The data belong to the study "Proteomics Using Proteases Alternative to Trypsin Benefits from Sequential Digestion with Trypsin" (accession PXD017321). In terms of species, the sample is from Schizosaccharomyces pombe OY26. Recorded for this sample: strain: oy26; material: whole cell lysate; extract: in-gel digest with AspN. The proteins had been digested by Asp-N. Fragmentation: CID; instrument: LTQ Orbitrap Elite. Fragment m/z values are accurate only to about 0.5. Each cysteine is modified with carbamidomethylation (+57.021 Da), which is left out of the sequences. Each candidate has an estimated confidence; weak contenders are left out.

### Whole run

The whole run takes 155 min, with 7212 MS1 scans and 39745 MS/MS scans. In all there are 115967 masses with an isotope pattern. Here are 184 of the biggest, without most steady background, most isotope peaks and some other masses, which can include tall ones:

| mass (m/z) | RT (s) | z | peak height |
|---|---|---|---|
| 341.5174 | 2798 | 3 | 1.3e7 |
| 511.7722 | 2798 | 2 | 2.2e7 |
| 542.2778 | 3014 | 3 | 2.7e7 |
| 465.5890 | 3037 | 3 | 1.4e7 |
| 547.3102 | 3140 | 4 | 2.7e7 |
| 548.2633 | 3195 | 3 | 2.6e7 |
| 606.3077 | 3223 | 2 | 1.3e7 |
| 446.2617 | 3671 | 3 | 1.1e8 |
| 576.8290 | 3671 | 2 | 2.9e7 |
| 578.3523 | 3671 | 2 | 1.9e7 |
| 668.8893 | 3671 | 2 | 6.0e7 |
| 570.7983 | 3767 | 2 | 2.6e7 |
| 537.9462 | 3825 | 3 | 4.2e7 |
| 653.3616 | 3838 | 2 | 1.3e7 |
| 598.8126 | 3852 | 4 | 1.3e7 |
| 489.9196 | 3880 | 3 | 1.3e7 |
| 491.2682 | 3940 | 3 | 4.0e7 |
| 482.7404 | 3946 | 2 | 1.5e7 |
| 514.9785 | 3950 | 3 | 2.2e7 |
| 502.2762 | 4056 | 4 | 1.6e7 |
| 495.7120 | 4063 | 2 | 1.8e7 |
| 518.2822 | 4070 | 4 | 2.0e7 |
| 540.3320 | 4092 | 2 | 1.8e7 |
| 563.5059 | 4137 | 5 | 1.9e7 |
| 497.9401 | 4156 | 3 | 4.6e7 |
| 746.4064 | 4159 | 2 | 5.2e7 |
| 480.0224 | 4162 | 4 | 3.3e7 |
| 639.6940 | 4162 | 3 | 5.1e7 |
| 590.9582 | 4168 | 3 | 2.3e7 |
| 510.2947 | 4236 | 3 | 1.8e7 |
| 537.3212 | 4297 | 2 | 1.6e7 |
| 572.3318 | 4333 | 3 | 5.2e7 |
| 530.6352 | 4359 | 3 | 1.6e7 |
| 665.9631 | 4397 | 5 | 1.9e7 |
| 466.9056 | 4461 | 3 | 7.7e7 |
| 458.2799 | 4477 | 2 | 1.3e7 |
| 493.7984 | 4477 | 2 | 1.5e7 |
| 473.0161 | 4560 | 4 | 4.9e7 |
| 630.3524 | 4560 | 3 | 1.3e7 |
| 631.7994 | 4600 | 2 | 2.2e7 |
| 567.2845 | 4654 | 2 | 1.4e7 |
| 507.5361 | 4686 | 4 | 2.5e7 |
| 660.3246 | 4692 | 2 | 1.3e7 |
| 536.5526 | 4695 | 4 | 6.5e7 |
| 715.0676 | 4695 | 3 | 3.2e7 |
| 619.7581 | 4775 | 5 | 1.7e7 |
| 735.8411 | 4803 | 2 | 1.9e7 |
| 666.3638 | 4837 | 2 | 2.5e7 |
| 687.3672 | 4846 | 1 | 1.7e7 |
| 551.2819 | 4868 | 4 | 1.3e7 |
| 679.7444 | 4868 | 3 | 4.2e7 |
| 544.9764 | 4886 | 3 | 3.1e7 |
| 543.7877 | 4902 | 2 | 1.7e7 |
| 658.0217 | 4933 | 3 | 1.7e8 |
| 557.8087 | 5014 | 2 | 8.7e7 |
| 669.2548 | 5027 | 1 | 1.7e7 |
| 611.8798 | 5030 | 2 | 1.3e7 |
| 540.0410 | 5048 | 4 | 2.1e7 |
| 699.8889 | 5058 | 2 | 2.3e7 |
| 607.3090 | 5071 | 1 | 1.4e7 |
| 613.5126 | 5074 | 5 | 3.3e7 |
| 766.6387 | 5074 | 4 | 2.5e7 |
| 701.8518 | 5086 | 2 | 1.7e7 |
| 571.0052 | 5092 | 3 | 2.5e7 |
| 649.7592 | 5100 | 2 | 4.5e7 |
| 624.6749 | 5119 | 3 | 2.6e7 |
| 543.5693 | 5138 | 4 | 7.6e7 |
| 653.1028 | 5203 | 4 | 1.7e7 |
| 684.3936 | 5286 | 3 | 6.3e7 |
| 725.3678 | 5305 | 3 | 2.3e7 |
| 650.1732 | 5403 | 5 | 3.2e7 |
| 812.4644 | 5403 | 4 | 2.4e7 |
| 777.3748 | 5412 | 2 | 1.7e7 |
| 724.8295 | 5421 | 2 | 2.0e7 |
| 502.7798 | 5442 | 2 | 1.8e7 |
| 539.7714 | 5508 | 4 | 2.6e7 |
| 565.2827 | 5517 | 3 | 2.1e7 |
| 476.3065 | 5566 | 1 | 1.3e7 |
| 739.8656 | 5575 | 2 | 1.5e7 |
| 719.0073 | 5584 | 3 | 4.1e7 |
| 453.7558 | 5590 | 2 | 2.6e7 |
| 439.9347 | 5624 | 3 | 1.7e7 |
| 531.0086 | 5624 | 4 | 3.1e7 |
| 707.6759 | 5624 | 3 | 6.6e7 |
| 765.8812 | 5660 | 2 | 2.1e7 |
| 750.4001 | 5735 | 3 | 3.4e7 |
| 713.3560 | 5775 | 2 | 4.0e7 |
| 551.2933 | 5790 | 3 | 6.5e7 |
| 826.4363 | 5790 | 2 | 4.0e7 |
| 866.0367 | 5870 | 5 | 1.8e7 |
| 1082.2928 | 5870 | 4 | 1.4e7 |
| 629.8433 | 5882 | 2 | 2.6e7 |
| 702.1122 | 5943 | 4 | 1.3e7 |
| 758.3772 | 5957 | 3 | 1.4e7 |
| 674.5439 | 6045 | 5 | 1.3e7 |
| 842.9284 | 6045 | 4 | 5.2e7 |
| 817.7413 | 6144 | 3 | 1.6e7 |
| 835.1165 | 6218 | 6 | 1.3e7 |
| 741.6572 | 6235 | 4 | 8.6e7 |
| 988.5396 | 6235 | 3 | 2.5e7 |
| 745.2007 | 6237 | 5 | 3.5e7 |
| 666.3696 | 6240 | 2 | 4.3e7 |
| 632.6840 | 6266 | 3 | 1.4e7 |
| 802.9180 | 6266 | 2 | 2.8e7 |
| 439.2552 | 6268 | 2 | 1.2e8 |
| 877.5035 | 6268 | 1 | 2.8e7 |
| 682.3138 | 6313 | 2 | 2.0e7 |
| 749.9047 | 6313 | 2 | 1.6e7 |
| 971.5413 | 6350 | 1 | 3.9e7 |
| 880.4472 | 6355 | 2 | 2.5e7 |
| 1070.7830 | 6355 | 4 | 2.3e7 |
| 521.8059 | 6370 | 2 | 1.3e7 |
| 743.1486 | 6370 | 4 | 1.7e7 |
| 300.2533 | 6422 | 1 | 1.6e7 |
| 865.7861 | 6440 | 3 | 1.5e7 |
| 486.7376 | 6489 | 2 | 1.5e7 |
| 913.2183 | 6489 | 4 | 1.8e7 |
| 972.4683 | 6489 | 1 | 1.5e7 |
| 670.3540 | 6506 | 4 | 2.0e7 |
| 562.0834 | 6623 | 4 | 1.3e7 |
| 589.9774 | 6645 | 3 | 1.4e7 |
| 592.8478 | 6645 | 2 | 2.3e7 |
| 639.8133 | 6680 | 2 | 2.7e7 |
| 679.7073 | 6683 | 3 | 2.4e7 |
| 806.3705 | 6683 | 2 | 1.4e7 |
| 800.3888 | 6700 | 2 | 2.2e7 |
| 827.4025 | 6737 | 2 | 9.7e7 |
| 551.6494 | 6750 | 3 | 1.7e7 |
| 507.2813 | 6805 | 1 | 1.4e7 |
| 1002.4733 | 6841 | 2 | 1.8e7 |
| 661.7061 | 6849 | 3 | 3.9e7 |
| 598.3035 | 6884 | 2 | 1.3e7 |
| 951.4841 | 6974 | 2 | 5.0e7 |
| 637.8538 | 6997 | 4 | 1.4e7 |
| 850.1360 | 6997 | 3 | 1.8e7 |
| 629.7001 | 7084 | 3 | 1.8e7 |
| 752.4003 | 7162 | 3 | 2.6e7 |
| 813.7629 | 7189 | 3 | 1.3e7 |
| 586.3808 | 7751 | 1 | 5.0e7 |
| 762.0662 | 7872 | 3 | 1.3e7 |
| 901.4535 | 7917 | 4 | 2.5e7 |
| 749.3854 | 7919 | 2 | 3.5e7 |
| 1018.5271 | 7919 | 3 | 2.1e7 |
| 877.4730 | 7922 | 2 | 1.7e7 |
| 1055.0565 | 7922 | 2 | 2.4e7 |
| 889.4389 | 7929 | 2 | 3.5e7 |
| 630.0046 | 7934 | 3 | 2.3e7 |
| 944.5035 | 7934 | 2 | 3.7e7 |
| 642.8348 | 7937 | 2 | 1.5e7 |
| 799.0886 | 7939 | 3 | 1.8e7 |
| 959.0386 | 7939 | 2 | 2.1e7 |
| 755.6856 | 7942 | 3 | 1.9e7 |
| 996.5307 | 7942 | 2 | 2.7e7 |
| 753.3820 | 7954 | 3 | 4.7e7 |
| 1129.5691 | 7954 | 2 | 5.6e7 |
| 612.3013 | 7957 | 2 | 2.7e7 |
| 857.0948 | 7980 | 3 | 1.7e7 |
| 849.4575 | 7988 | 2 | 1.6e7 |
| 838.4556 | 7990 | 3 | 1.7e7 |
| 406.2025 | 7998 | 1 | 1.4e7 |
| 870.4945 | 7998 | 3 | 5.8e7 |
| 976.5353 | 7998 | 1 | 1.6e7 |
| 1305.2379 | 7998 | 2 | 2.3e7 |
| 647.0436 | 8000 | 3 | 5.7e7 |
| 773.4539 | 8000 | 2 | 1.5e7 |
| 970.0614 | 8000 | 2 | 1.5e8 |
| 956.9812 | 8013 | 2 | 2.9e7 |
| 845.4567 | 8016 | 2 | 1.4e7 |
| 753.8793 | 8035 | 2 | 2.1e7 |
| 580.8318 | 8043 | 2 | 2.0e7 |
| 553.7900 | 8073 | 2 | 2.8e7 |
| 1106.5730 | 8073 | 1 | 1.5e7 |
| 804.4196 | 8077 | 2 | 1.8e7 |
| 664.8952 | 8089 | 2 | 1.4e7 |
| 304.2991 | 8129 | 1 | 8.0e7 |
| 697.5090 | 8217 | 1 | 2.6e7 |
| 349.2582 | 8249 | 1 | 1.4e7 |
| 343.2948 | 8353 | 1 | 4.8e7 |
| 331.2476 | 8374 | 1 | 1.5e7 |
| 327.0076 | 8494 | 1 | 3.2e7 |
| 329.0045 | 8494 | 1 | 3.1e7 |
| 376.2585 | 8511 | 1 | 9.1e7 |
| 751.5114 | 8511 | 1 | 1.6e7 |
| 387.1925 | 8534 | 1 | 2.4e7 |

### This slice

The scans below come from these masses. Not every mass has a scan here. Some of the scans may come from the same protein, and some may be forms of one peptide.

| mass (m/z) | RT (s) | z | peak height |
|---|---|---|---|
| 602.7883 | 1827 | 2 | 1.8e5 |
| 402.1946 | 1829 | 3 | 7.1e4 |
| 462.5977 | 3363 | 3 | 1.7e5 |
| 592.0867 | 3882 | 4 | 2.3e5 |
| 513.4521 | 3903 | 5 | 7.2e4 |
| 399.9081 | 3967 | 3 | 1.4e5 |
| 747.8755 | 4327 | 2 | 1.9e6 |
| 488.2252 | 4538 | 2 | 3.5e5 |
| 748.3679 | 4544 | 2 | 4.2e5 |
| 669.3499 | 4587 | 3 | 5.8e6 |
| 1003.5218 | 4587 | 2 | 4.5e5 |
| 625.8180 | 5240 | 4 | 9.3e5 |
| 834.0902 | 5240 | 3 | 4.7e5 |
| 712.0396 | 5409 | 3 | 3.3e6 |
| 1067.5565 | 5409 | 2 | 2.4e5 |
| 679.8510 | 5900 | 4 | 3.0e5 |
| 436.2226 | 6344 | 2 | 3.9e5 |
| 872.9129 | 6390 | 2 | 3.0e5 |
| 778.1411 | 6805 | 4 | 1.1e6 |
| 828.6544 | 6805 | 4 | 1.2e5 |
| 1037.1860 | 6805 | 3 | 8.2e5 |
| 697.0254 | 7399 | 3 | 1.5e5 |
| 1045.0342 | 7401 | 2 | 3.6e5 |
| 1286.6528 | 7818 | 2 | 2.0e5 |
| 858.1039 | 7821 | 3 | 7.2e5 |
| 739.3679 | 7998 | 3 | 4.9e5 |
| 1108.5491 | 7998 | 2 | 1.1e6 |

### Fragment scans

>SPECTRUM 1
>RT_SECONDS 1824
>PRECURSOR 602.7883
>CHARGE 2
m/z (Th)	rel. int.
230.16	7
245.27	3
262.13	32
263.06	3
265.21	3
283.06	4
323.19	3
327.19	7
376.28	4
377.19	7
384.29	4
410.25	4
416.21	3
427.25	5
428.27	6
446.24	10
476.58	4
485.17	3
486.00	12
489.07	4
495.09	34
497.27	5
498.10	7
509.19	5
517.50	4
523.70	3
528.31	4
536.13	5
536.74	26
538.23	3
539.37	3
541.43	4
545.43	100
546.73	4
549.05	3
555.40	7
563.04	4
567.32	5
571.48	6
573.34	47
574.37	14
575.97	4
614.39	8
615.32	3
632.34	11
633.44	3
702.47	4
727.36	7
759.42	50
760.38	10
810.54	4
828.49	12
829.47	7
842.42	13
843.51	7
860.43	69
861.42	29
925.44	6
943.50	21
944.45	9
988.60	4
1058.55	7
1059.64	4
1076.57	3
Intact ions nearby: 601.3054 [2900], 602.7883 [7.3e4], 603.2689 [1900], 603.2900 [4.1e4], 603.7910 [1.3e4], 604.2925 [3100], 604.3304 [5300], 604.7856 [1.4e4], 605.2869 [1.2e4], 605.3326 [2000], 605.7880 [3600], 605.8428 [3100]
Explained peaks: 262.13 y2, 377.19 y3, 573.34 y5, 702.47 y6, 759.42 y7, 860.43 y8, 988.60 y9, 495.09 y9++, 545.43 y10++, 446.24 b4, 632.34 b6, 828.49 b8, 943.50 b9, 1058.55 b10, 555.40 y5-H2O, 842.42 y8-H2O, 486.00 y9-H2O++, 327.19 b3-H2O, 428.27 b4-H2O, 614.39 b6-H2O, 810.54 b8-H2O, 925.44 b9-H2O, 574.37 y5 isotope, 633.44 b6 isotope, 760.38 y7 isotope, 829.47 b8 isotope, 861.42 y8 isotope, 944.45 b9 isotope, 1059.64 b10 isotope
Proposed peptide: DTKTGEPVDDK - 99%

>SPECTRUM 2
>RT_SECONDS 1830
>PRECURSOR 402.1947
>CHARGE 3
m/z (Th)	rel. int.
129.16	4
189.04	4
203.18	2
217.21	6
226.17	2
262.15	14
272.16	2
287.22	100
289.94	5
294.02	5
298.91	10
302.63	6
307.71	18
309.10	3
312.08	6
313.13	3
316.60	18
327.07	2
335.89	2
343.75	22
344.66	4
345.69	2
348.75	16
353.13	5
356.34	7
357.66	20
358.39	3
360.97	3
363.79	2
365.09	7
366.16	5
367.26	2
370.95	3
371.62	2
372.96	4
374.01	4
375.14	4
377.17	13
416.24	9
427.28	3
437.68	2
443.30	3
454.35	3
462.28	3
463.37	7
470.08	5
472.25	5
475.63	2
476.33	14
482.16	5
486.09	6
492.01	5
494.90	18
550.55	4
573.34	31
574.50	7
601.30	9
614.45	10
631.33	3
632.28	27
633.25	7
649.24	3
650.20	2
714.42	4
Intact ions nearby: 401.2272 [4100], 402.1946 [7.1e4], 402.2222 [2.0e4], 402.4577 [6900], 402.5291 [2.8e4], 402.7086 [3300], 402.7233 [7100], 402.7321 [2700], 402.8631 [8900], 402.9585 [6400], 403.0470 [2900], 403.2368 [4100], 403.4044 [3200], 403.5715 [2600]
Same neutral mass as scan 1, in a different charge state and at about the same time. The peaks in common include that scan's b6, y2, y3, y5 and y9++.
Explained peaks: 262.15 y2, 377.17 y3, 476.33 y4, 573.34 y5, 287.22 y5++, 494.90 y9++, 632.28 b6, 316.60 b6++, 472.25 b9++, 129.16 y1-H2O, 307.71 b6-H2O++, 574.50 y5 isotope, 633.25 b6 isotope
Proposed peptide: DTKTGEPVDDK - 99%

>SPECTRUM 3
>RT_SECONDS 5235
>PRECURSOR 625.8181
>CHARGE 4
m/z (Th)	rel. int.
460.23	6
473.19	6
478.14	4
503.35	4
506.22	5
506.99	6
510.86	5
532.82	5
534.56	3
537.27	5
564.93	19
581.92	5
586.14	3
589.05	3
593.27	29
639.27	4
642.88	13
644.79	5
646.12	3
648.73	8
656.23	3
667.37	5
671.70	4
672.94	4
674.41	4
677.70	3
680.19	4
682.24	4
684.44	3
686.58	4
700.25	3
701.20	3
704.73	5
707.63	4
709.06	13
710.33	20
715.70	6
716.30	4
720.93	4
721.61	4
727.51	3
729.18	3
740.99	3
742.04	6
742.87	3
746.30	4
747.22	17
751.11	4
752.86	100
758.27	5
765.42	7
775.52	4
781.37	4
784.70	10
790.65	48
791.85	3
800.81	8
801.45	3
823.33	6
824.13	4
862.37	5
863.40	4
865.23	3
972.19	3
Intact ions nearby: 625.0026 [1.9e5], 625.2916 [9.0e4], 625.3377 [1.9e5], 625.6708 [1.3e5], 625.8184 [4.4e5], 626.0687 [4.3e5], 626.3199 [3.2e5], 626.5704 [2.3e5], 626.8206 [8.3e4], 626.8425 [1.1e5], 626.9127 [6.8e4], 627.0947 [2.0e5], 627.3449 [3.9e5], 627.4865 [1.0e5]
Explained peaks: 710.33 b6, 709.06 b12++, 752.86 b20+++, 790.65 b21+++
Proposed peptide: DHCPAEKGETYQLAKTLGQQLI - 99%

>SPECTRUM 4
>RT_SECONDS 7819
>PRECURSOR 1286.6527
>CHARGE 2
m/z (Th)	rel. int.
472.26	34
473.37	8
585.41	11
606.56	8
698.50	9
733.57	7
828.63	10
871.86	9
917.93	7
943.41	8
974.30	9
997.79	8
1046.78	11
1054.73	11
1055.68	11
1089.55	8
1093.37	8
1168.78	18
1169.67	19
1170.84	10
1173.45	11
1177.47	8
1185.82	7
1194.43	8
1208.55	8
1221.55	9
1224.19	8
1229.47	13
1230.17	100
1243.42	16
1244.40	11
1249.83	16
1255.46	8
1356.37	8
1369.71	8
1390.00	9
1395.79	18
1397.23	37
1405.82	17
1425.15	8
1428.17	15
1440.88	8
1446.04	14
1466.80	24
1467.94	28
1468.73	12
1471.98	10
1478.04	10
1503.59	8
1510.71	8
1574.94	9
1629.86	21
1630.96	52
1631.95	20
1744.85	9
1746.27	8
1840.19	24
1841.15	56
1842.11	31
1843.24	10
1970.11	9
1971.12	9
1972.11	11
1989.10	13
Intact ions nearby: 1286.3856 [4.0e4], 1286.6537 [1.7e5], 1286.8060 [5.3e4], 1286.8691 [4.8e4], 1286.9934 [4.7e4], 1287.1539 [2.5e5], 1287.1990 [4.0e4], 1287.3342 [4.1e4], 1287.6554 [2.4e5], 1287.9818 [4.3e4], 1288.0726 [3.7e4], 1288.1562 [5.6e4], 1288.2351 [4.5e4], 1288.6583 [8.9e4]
Explained peaks: 472.26 y4, 585.41 y5, 698.50 y6, 997.79 y9, 1054.73 y10, 1168.78 y11, 1395.79 y13, 1466.80 y14, 1629.86 y15, 1840.19 y17, 1229.47 y22++, 943.41 b8, 1177.47 b10, 1089.55 b9-NH3, 473.37 y4 isotope
Proposed peptide: DLCQSEPIYANLNGGLELLPDLK - 99%

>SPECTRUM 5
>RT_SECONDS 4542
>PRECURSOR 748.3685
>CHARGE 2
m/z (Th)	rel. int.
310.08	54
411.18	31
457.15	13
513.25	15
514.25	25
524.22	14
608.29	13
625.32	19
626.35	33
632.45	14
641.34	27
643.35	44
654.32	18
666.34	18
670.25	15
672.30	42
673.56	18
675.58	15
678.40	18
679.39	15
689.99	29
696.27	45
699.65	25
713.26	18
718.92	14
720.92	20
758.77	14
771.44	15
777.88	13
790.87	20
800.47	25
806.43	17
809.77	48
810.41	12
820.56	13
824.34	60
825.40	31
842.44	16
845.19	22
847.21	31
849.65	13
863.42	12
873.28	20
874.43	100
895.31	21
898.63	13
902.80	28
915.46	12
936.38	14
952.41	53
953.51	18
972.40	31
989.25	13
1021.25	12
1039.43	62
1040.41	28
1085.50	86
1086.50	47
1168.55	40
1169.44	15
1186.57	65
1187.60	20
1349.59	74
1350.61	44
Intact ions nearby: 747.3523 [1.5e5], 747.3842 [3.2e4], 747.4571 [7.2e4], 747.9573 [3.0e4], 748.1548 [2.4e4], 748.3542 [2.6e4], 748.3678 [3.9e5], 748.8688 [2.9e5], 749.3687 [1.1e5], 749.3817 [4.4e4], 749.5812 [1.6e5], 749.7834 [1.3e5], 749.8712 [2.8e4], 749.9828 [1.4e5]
Explained peaks: 310.08 y2, 411.18 y3, 524.22 y4, 696.27 y6, 824.34 y7, 895.31 y8, 952.41 y9, 1039.43 y10, 1168.55 y11, 641.34 y12++, 457.15 b4, 672.30 b7, 800.47 b8, 915.46 b9, 972.40 b10, 1085.50 b11, 1186.57 b12, 1349.59 b13, 654.32 b7-H2O, 825.40 y7 isotope, 953.51 y9 isotope, 1040.41 y10 isotope, 1086.50 b11 isotope, 1169.44 y11 isotope, 1187.60 b12 isotope, 1350.61 b13 isotope
Proposed peptide: DVLESGAKN[Deamidated]GITYQ - 99%

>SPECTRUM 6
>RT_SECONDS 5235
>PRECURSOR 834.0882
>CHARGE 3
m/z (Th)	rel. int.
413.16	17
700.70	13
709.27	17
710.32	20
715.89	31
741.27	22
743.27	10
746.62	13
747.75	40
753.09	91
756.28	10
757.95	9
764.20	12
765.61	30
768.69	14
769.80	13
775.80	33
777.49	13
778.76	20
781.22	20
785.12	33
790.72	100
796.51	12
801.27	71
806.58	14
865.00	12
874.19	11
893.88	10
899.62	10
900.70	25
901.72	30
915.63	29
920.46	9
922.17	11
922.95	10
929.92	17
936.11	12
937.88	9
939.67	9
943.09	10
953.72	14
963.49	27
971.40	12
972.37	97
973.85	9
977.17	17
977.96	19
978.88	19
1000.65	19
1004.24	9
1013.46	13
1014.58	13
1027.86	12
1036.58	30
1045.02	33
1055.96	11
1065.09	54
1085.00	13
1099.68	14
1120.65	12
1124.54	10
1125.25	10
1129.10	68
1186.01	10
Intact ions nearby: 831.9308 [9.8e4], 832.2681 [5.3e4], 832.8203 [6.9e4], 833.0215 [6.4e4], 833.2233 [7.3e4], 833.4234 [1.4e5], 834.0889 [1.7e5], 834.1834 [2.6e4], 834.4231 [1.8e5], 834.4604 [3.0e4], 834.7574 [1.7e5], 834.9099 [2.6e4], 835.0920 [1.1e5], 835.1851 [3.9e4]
The same neutral mass as scan 3, in a different charge state and at about the same time. The peaks in common include scan 3's b6, b20+++ and b21+++.
Explained peaks: 900.70 y8, 971.40 y9, 1045.02 y19++, 1124.54 y20++, 413.16 b3, 710.32 b6, 765.61 b13++, 801.27 b14++, 865.00 b15++, 915.63 b16++, 972.37 b17++, 1000.65 b18++, 753.09 b20+++, 790.72 b21+++
Proposed peptide: DHCPAEKGETYQLAKTLGQQLI - 99%

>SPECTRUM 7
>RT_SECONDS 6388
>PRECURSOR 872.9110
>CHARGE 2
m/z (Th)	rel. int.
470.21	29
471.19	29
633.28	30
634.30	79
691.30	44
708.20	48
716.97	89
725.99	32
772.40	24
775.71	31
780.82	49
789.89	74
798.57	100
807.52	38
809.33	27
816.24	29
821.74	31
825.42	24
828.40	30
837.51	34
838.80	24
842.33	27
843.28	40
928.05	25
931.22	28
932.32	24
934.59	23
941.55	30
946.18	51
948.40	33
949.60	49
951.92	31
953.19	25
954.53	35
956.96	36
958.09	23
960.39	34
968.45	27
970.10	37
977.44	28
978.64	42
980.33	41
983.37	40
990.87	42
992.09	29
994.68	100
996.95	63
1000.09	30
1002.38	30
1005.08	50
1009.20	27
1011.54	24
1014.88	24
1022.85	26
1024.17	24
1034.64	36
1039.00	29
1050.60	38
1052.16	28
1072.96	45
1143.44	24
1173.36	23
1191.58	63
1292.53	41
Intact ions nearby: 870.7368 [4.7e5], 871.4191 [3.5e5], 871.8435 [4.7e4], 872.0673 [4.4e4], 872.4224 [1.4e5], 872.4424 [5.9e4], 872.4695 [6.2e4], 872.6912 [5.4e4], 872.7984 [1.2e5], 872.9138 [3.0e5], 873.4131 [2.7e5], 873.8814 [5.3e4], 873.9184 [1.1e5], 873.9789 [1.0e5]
Explained peaks: 1143.44 y10, 1191.58 b10, 1292.53 b11
Proposed peptide: DGNWEFNKSLTGTYL - 90%

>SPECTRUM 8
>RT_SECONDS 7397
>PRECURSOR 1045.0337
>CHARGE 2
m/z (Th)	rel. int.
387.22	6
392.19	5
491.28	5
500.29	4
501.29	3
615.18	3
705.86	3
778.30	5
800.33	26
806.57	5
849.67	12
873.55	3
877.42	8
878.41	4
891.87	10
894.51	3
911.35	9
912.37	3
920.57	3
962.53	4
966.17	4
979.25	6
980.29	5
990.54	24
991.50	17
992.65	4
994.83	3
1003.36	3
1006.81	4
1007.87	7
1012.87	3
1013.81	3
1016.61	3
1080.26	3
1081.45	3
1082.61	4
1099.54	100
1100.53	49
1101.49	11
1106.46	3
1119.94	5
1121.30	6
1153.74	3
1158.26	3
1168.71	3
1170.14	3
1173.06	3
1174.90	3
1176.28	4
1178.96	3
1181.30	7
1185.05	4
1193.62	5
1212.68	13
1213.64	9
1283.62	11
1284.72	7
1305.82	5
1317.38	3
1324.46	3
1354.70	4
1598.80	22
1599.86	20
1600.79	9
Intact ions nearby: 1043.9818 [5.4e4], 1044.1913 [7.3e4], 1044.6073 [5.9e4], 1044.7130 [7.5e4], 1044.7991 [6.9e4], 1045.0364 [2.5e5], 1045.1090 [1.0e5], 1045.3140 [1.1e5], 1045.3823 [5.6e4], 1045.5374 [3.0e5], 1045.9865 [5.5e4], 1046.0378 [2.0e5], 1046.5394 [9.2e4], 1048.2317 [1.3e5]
Explained peaks: 873.55 y8, 1099.54 y10, 1212.68 y11, 1283.62 y12, 1354.70 y13, 1598.80 y15, 800.33 y15++, 849.67 y16++, 392.19 b3, 491.28 b4, 877.42 b8, 990.54 b9, 1082.61 y10-NH3, 962.53 a9, 878.41 b8 isotope, 991.50 b9 isotope, 1100.53 y10 isotope, 1213.64 y11 isotope, 1284.72 y12 isotope, 1599.86 y15 isotope
Proposed peptide: DYIVPFAAIPENGREIDGI - 99%

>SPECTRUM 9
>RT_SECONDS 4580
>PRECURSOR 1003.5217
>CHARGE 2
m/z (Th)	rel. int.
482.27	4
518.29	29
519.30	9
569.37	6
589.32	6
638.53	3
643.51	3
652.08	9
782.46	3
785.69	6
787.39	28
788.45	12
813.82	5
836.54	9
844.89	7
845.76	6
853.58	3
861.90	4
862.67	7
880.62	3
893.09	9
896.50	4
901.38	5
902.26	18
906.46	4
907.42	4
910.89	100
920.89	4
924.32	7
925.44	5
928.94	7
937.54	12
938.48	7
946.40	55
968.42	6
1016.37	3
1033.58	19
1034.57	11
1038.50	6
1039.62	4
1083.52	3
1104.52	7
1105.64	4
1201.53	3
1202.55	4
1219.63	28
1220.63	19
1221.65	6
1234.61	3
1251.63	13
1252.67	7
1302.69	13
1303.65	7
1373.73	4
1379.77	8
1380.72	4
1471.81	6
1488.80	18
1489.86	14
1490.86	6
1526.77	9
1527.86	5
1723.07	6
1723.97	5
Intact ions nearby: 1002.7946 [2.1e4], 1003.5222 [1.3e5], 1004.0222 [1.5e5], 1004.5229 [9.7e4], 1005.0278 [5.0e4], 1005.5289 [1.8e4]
Explained peaks: 518.29 y5, 589.32 y6, 787.39 y8, 1038.50 y10, 569.37 y11++, 1251.63 y12, 1379.77 y13, 1526.77 y14, 1723.07 y16, 910.89 y17++, 946.40 y18++, 968.42 b9, 1219.63 b11, 1488.80 b14, 906.46 y9-H2O, 1234.61 y12-NH3, 1201.53 b11-H2O, 1202.55 b11-NH3, 1471.81 b14-NH3, 519.30 y5 isotope, 788.45 y8 isotope, 1039.62 y10 isotope, 1220.63 b11 isotope, 1252.67 y12 isotope, 1380.72 y13 isotope, 1489.86 b14 isotope, 1527.86 y14 isotope, 1723.97 y16 isotope
Proposed peptide: DAPPVFKNVNHPTAPSTTI - 99%

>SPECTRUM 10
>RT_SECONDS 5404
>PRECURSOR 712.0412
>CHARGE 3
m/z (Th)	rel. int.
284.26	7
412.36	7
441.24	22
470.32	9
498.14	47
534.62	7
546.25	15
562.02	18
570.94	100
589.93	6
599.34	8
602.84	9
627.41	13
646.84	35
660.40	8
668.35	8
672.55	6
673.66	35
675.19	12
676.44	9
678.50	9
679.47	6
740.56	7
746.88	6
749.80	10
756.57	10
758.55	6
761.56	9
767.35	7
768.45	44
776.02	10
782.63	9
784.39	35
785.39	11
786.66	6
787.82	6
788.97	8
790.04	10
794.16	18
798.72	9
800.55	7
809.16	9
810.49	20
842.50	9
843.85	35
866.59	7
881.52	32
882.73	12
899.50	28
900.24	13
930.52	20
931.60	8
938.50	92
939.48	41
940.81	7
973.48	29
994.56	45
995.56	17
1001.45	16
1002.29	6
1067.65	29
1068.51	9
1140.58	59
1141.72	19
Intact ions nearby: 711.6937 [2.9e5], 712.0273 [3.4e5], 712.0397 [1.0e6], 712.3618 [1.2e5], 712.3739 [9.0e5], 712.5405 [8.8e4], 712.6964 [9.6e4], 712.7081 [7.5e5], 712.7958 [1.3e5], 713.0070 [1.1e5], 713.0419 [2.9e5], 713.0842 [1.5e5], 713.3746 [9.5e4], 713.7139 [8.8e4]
Explained peaks: 930.52 y9, 1140.58 y11, 570.94 y11++, 627.41 y12++, 673.66 y19+++, 470.32 b4, 768.45 b7, 441.24 b8++, 994.56 b9, 498.14 b9++, 546.25 b10++, 602.84 b11++, 646.84 b12++, 899.50 b17++, 973.48 b18++, 562.02 y11-H2O++, 881.52 b8 or y17++, 931.60 y9 isotope, 995.56 b9 isotope, 1141.72 y11 isotope
Proposed peptide: DTRPAQVILPLSPNHGTFGN - 99%

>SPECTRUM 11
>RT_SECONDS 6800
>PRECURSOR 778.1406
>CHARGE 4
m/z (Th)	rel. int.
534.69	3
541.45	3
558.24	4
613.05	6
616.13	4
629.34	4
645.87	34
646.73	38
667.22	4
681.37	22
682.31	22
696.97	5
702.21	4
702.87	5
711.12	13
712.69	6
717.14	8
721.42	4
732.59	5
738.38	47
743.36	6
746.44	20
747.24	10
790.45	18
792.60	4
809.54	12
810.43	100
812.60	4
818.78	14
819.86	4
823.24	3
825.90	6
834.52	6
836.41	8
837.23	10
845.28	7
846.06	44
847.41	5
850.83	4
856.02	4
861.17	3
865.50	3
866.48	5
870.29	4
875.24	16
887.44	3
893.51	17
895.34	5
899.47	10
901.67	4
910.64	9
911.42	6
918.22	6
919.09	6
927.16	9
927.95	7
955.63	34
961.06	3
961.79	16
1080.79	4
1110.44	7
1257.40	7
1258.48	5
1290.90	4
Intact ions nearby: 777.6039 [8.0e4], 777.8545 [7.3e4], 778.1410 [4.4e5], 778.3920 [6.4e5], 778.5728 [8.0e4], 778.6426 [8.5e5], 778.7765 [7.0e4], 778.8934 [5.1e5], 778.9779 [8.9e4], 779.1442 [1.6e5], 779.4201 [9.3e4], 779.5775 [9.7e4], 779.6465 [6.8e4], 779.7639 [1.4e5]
Explained peaks: 645.87 y11++, 681.37 y12++, 738.38 y13++, 810.43 y15++, 927.16 y17++, 899.47 y24+++, 1110.44 b9, 1257.40 b10, 711.12 b11++, 746.44 b12++, 818.78 b14++, 875.24 b15++, 910.64 b16++, 1258.48 b10 isotope
Proposed peptide: DLWNEEHGEFYASGIAPIFSPLKARVY - 90%

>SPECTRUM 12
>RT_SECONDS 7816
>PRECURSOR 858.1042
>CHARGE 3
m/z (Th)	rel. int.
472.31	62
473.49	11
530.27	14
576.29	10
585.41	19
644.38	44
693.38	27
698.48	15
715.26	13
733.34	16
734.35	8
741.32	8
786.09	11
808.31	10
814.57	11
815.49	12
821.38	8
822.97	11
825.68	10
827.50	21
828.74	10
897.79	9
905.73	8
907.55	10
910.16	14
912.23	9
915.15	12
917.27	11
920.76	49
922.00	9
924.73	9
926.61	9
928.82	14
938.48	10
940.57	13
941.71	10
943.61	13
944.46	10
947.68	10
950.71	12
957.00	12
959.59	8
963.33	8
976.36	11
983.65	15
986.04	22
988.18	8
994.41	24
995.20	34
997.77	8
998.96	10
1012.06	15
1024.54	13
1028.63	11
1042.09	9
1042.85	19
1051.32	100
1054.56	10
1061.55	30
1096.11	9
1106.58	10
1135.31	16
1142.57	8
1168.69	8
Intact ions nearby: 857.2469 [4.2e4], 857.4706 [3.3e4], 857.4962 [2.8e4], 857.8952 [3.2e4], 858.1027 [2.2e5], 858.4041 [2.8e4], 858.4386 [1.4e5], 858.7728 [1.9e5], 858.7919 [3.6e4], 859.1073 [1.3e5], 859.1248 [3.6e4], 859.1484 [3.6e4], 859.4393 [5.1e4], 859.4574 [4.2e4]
The same neutral mass as scan 4, at another charge and at about the same time. Recurring here: scan 4's y4, y5, y6, y10 and y11.
Explained peaks: 472.31 y4, 585.41 y5, 698.48 y6, 827.50 y7, 940.57 y8, 1054.56 y10, 1168.69 y11, 815.49 y15++, 920.76 y17++, 1028.63 y19++, 733.34 b6, 1106.58 b9, 994.41 b18++, 1051.32 b19++, 715.26 b6-H2O, 473.49 y4 isotope, 734.35 b6 isotope, 941.71 y8 isotope
Proposed peptide: DLCQSEPIYANLNGGLELLPDLK - 99%

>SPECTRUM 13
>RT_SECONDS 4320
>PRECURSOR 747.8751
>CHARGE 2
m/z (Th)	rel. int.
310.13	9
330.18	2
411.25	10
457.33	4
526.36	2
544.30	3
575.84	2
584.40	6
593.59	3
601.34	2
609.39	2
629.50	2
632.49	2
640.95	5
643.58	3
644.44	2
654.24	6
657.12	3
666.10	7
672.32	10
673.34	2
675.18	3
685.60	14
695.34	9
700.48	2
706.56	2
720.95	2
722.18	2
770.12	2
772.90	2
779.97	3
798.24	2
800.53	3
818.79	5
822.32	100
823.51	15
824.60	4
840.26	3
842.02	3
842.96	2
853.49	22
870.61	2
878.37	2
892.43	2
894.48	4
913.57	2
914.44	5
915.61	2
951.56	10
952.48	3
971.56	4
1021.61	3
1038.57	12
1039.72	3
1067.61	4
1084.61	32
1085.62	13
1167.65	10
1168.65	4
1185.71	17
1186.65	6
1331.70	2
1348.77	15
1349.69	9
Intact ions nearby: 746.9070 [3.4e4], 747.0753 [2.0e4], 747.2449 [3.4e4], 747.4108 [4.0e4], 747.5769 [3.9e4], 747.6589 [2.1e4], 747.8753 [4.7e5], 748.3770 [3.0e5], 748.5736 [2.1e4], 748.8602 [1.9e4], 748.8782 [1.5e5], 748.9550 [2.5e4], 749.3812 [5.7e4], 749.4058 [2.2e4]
Against scan 5, the neutral mass is about 0.99 Da lighter. Shared peaks include scan 5's b4, b7, b8, y3 and y12++.
Explained peaks: 411.25 y3, 695.34 y6, 823.51 y7, 894.48 y8, 951.56 y9, 1038.57 y10, 1167.65 y11, 640.95 y12++, 457.33 b4, 544.30 b5, 601.34 b6, 672.32 b7, 800.53 b8, 914.44 b9, 971.56 b10, 1084.61 b11, 1185.71 b12, 1348.77 b13, 1021.61 y10-NH3, 526.36 b5-H2O, 1067.61 b11-NH3, 1331.70 b13-NH3, 310.13 y2 or b3-H2O, 673.34 b7 isotope, 824.60 y7 isotope, 915.61 b9 isotope, 952.48 y9 isotope, 1039.72 y10 isotope, 1085.62 b11 isotope, 1186.65 b12 isotope, 1349.69 b13 isotope
Proposed peptide: DVLESGAKNGITYQ - 99%

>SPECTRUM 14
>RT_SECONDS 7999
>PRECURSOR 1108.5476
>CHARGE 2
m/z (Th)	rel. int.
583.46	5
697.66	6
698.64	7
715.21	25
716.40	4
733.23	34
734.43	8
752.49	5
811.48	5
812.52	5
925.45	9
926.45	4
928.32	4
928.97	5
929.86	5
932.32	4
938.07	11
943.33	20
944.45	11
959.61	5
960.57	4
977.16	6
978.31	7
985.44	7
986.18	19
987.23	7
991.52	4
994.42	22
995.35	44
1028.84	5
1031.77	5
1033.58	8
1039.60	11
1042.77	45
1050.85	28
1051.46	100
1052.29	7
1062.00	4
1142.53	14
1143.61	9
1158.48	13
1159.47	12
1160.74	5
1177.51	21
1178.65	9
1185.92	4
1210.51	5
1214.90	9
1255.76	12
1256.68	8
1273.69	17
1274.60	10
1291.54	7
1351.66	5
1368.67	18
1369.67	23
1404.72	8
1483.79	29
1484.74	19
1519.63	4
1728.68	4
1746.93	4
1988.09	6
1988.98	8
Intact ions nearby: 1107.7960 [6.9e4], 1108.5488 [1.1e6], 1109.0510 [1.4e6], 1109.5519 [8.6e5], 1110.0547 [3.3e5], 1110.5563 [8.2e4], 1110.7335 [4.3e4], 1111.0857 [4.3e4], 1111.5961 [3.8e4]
Relative to scan 4, the neutral mass is about 356.21 Da lighter. The peaks in common include scan 4's b8 and b10. Shifted by that mass: scan 4's y11 to 812.52 (y8 here), y13 to 1039.60 (y10 here), y15 to 1273.69 (y12 here), y17 to 1483.79 (y14 here).
Explained peaks: 812.52 y8, 1039.60 y10, 1273.69 y12, 1483.79 y14, 733.23 b6, 943.33 b8, 1177.51 b10, 1291.54 b11, 1404.72 b12, 1368.67 y13-H2O, 1369.67 y13-NH3, 715.21 b6-H2O, 1728.68 b16-NH3, 925.45 y9 or b8-H2O, 716.40 b6-H2O isotope, 944.45 b8 isotope, 1178.65 b10 isotope, 1274.60 y12 isotope, 1484.74 y14 isotope
Proposed peptide: DLCQSEPIYANLNGGLELLP - 90%

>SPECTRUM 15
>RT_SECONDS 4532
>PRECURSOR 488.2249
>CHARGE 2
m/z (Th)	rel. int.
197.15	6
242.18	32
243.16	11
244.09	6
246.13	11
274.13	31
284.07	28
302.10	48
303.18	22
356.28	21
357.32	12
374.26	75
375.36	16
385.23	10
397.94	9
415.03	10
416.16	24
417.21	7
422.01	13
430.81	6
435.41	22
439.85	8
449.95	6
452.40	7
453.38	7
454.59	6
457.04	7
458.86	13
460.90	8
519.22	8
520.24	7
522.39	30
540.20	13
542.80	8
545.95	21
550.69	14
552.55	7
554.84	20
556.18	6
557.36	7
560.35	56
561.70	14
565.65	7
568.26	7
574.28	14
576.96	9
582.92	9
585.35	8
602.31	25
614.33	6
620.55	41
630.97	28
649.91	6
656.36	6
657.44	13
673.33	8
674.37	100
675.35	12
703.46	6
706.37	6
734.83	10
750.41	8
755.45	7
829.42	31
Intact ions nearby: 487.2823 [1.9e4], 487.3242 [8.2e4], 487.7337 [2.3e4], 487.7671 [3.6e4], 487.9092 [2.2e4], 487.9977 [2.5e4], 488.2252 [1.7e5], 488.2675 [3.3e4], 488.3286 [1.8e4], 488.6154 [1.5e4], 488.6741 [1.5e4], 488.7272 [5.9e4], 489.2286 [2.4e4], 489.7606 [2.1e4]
Explained peaks: 303.18 y2, 374.26 y3, 560.35 y4, 674.37 y5, 430.81 y6++, 302.10 b2, 416.16 b3, 602.31 b4, 673.33 b5, 829.42 b6, 356.28 y3-H2O, 284.07 b2-H2O, 585.35 b4-NH3, 274.13 a2, 574.28 a4, 375.36 y3 isotope, 417.21 b3 isotope, 675.35 y5 isotope
Proposed peptide: DWNWARQ - 99%

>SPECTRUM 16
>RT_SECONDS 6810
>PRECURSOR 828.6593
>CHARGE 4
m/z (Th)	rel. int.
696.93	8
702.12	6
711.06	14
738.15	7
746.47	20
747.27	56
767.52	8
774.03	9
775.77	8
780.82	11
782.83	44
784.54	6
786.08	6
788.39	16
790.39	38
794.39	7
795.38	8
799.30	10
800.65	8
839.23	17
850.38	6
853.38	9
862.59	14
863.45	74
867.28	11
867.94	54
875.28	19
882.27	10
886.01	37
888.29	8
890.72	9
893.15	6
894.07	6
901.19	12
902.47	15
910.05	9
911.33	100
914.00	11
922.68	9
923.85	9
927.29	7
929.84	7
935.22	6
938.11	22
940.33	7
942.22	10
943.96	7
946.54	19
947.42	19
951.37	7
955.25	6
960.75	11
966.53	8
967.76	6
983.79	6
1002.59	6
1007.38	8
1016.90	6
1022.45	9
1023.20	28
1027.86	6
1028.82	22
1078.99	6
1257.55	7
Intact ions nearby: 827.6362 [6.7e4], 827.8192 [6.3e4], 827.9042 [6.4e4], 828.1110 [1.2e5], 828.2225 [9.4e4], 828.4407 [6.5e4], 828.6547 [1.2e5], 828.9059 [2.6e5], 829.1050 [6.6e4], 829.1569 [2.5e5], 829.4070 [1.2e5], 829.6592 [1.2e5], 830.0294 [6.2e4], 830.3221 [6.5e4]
Against scan 11, this peptide measures about 202.07 Da heavier. Shared peaks include that scan's b10, b11++, b12++ and b15++. Moved by the same mass, divided by the ion's charge: that scan's y11++ to 747.27 (y13++ here), y12++ to 782.83 (y14++ here), y13++ to 839.23 (y15++ here), y15++ to 911.33 (y17++ here).
Explained peaks: 747.27 y13++, 782.83 y14++, 839.23 y15++, 867.94 y16++, 911.33 y17++, 946.54 y18++, 1257.55 b10, 711.06 b11++, 746.47 b12++, 875.28 b15++
Proposed peptide: DLWNEEHGEFYASGIAPIFSPLKARVYDS - 90%

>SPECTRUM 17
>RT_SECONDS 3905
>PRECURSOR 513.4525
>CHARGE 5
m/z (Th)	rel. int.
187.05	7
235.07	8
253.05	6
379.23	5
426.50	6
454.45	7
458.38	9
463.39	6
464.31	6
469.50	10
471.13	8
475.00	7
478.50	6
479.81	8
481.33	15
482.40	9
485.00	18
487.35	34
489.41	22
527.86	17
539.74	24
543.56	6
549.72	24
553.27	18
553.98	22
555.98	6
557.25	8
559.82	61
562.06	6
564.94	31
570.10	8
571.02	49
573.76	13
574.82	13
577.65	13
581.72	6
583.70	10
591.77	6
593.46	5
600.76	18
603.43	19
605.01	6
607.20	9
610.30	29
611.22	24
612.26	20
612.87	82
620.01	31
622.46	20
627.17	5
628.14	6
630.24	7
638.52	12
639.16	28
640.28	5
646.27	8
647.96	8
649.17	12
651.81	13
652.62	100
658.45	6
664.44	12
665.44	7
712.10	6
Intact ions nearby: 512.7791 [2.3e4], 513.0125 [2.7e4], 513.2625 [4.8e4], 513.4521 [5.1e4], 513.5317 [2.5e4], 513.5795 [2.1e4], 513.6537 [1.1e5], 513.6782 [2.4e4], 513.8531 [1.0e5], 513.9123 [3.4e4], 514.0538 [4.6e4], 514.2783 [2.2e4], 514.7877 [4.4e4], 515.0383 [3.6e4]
Explained peaks: 647.96 y11++, 712.10 y12++, 571.02 y15+++, 620.01 y16+++, 253.05 b2, 481.33 b4, 527.86 b9++ or y14+++, 610.30 b5 or y5
Proposed peptide: DHDLEPFEASKEAAHEFKLRHG - 99%

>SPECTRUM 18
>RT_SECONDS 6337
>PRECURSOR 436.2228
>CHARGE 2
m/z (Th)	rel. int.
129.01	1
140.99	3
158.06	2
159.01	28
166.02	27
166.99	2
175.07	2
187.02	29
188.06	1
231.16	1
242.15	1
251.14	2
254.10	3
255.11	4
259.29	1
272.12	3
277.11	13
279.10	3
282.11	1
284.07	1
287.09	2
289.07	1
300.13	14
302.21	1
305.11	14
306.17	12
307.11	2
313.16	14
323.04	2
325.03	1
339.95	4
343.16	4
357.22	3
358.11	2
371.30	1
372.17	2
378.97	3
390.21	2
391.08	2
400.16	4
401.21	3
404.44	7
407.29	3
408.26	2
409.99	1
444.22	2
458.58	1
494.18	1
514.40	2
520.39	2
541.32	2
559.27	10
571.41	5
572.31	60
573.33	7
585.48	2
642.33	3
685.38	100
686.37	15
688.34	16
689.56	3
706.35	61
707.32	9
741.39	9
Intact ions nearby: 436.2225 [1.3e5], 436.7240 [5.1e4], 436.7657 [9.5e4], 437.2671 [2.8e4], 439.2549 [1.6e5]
Explained peaks: 166.02 y1, 313.16 y2, 444.22 y3, 572.31 y4, 685.38 y5, 343.16 y5++, 187.02 b2, 300.13 b3, 559.27 b5, 706.35 b6, 541.32 b5-H2O, 688.34 b6-H2O, 159.01 a2, 272.12 a3, 573.33 y4 isotope, 686.37 y5 isotope, 707.32 b6 isotope
Proposed peptide: DALKMFF - 99%

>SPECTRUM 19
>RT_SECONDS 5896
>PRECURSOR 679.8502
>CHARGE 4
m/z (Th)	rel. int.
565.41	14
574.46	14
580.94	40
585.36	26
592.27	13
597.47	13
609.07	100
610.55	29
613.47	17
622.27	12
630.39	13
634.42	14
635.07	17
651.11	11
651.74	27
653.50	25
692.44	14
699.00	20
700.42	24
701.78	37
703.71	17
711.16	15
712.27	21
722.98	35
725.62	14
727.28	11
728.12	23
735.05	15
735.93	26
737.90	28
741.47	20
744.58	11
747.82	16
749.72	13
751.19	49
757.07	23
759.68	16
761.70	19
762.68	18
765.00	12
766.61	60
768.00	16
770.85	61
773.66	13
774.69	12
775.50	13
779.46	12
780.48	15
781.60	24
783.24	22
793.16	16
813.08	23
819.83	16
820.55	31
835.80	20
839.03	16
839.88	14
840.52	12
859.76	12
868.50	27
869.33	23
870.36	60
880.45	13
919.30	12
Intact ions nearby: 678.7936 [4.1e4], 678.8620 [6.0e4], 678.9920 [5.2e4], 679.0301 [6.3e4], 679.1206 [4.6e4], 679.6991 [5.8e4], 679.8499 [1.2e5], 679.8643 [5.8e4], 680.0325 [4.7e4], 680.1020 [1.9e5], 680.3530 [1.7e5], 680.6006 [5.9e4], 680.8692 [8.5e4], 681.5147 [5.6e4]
Explained peaks: 609.07 y10++, 722.98 y12++, 766.61 y13++, 585.36 b5, 880.45 b8, 701.78 b13++, 751.19 b14++, 779.46 b15++
Proposed peptide: DLEKVPVVTGFSEVGPWGNSRTRW - 99%

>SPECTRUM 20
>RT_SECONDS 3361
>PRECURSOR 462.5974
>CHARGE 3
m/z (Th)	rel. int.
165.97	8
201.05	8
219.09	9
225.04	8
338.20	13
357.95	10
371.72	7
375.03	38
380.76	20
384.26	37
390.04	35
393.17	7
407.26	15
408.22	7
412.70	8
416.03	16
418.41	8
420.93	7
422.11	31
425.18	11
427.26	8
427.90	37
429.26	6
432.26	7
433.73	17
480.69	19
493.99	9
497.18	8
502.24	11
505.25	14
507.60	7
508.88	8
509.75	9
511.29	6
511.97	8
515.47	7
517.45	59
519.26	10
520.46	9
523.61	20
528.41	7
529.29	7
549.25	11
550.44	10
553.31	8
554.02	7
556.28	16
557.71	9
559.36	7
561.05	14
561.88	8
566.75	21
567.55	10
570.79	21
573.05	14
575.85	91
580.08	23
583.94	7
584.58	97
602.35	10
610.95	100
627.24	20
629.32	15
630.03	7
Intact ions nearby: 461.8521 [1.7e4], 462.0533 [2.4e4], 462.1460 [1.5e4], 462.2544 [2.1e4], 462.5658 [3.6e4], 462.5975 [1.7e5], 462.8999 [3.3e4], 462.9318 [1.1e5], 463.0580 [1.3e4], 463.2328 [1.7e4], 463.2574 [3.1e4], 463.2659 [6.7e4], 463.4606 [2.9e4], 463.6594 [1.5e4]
Explained peaks: 219.09 y2, 556.28 y5, 627.24 y6, 508.88 y9++, 573.05 y10++, 629.32 y11++, 416.03 b7++, 584.58 b10++, 390.04 b10+++, 427.90 b11+++, 425.18 y4-H2O
Proposed peptide: KLKPYEALSHLS - 99%

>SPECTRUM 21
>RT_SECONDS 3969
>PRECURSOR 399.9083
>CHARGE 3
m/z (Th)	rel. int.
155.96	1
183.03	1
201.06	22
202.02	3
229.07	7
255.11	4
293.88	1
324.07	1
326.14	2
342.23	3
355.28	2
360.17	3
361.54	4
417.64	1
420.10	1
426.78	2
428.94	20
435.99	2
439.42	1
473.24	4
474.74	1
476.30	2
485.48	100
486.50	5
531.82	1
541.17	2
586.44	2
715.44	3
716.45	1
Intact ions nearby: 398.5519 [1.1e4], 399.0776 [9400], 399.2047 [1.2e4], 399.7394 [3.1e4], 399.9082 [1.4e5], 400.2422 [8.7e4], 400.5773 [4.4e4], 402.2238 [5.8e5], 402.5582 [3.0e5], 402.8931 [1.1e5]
Explained peaks: 255.11 y2, 355.28 y6++, 428.94 y7++, 485.48 y8++, 229.07 b2, 342.23 b3, 201.06 a2
Proposed peptide: DIIFGRLKHV - 99%

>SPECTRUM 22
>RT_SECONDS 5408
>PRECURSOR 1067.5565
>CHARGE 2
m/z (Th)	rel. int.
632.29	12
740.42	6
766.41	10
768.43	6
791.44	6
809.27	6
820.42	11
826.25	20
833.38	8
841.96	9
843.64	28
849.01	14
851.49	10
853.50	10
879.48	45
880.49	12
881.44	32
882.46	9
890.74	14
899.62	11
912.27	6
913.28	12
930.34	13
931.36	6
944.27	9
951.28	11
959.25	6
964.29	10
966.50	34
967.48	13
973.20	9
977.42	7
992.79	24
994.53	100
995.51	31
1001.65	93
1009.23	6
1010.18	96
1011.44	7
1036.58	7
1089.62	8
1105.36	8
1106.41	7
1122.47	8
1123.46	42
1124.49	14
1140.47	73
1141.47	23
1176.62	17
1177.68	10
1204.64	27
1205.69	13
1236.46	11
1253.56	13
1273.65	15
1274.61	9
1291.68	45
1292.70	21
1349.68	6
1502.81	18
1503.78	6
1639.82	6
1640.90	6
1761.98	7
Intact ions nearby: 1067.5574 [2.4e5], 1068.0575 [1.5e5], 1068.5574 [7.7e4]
Same neutral mass as scan 10, at another charge and at about the same time. Shared peaks include scan 10's b7, b9, b17++, b18++, y9 and y11.
Explained peaks: 632.29 y6, 930.34 y9, 1140.47 y11, 1253.56 y12, 833.38 y16++, 1761.98 y17, 1010.18 y19++, 768.43 b7, 881.44 b8, 994.53 b9, 1204.64 b11, 1291.68 b12, 1502.81 b14, 1639.82 b15, 820.42 b15++, 849.01 b16++, 899.62 b17++, 973.20 b18++, 1001.65 b19++, 826.25 y8-NH3, 912.27 y9-H2O, 913.28 y9-NH3, 1122.47 y11-H2O, 1123.46 y11-NH3, 1236.46 y12-NH3, 1349.68 y13-NH3, 977.42 b9-NH3, 1273.65 b12-H2O, 740.42 a7, 853.50 a8, 966.50 a9, 1176.62 a11, 882.46 b8 isotope, 931.36 y9 isotope, 995.51 b9 isotope, 1124.49 y11-NH3 isotope, 1141.47 y11 isotope, 1205.69 b11 isotope, 1274.61 b12-H2O isotope, 1292.70 b12 isotope, 1503.78 b14 isotope, 1640.90 b15 isotope
Proposed peptide: DTRPAQVILPLSPNHGTFGN - 99%

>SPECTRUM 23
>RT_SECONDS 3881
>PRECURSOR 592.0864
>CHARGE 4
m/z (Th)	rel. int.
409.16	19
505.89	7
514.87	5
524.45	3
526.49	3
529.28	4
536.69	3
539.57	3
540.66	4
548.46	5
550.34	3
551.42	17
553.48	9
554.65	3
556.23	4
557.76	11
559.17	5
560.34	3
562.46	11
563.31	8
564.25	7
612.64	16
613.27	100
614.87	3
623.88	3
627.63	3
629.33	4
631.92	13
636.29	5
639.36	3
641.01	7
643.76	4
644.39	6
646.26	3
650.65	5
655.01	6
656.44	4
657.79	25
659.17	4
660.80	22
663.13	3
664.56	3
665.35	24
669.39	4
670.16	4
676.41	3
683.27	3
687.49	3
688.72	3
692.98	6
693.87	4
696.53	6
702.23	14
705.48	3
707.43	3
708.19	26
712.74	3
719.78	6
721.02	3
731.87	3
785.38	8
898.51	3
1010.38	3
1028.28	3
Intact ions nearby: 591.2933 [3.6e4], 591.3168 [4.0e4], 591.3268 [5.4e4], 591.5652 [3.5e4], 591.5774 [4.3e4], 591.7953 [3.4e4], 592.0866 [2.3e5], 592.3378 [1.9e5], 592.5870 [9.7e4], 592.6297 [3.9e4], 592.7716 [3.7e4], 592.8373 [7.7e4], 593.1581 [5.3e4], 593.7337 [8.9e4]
Explained peaks: 613.27 y10++, 409.16 y10+++, 665.35 y17+++, 708.19 y18+++, 562.46 b10-H2O++
Proposed peptide: DEQTPVKETIPFLHIRKKSV - 99%

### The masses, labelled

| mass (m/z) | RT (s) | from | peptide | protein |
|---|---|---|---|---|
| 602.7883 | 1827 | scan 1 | DTKTGEPVDDK | fas2 |
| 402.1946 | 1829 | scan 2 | DTKTGEPVDDK | fas2 |
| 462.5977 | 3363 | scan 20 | KLKPYEALSHLS | fas2 |
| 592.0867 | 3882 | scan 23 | DEQTPVKETIPFLHIRKKSV | fas2 |
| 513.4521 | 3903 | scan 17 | DHDLEPFEASKEAAHEFKLRHG | fas2 |
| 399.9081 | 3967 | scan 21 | DIIFGRLKHV | fas2 |
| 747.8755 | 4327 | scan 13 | DVLESGAKNGITYQ | fas2 |
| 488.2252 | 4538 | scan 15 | DWNWARQ | fas2 |
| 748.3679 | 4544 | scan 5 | DVLESGAKN[Deamidated]GITYQ | fas2 |
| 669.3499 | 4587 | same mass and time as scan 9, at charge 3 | DAPPVFKNVNHPTAPSTTI | fas2 |
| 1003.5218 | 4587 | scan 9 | DAPPVFKNVNHPTAPSTTI | fas2 |
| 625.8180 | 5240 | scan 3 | DHCPAEKGETYQLAKTLGQQLI | fas2 |
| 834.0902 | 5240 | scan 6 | DHCPAEKGETYQLAKTLGQQLI | fas2 |
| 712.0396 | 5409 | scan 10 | DTRPAQVILPLSPNHGTFGN | fas2 |
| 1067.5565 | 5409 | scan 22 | DTRPAQVILPLSPNHGTFGN | fas2 |
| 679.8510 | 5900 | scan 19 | DLEKVPVVTGFSEVGPWGNSRTRW | fas2 |
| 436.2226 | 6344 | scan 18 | DALKMFF | fas2 |
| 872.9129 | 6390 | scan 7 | DGNWEFNKSLTGTYL | fas2 |
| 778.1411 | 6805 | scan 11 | DLWNEEHGEFYASGIAPIFSPLKARVY | fas2 |
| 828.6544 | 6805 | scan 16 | DLWNEEHGEFYASGIAPIFSPLKARVYDS | fas2 |
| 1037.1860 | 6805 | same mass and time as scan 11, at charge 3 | DLWNEEHGEFYASGIAPIFSPLKARVY | fas2 |
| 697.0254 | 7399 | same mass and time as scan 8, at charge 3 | DYIVPFAAIPENGREIDGI | fas2 |
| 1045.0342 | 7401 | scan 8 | DYIVPFAAIPENGREIDGI | fas2 |
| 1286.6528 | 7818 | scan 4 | DLCQSEPIYANLNGGLELLPDLK | fas2 |
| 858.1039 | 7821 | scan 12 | DLCQSEPIYANLNGGLELLPDLK | fas2 |
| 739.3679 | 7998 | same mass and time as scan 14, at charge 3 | DLCQSEPIYANLNGGLELLP | fas2 |
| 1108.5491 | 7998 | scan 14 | DLCQSEPIYANLNGGLELLP | fas2 |

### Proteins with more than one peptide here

- Scans 1, 2, 3, 4, 5, 6, 7, 8, 9, 10, 11, 12, 13, 14, 15, 16, 17, 18, 19, 20, 21, 22 and 23: 18 peptides of Fatty acid synthase subunit alpha (fas2, Q10289). These scans cover residues 372-424, 452-473, 481-499, 586-634, 724-742, 774-793, 873-895, 952-963, 970-993, 1034-1044 and 1085-1106 of its 1842 residues.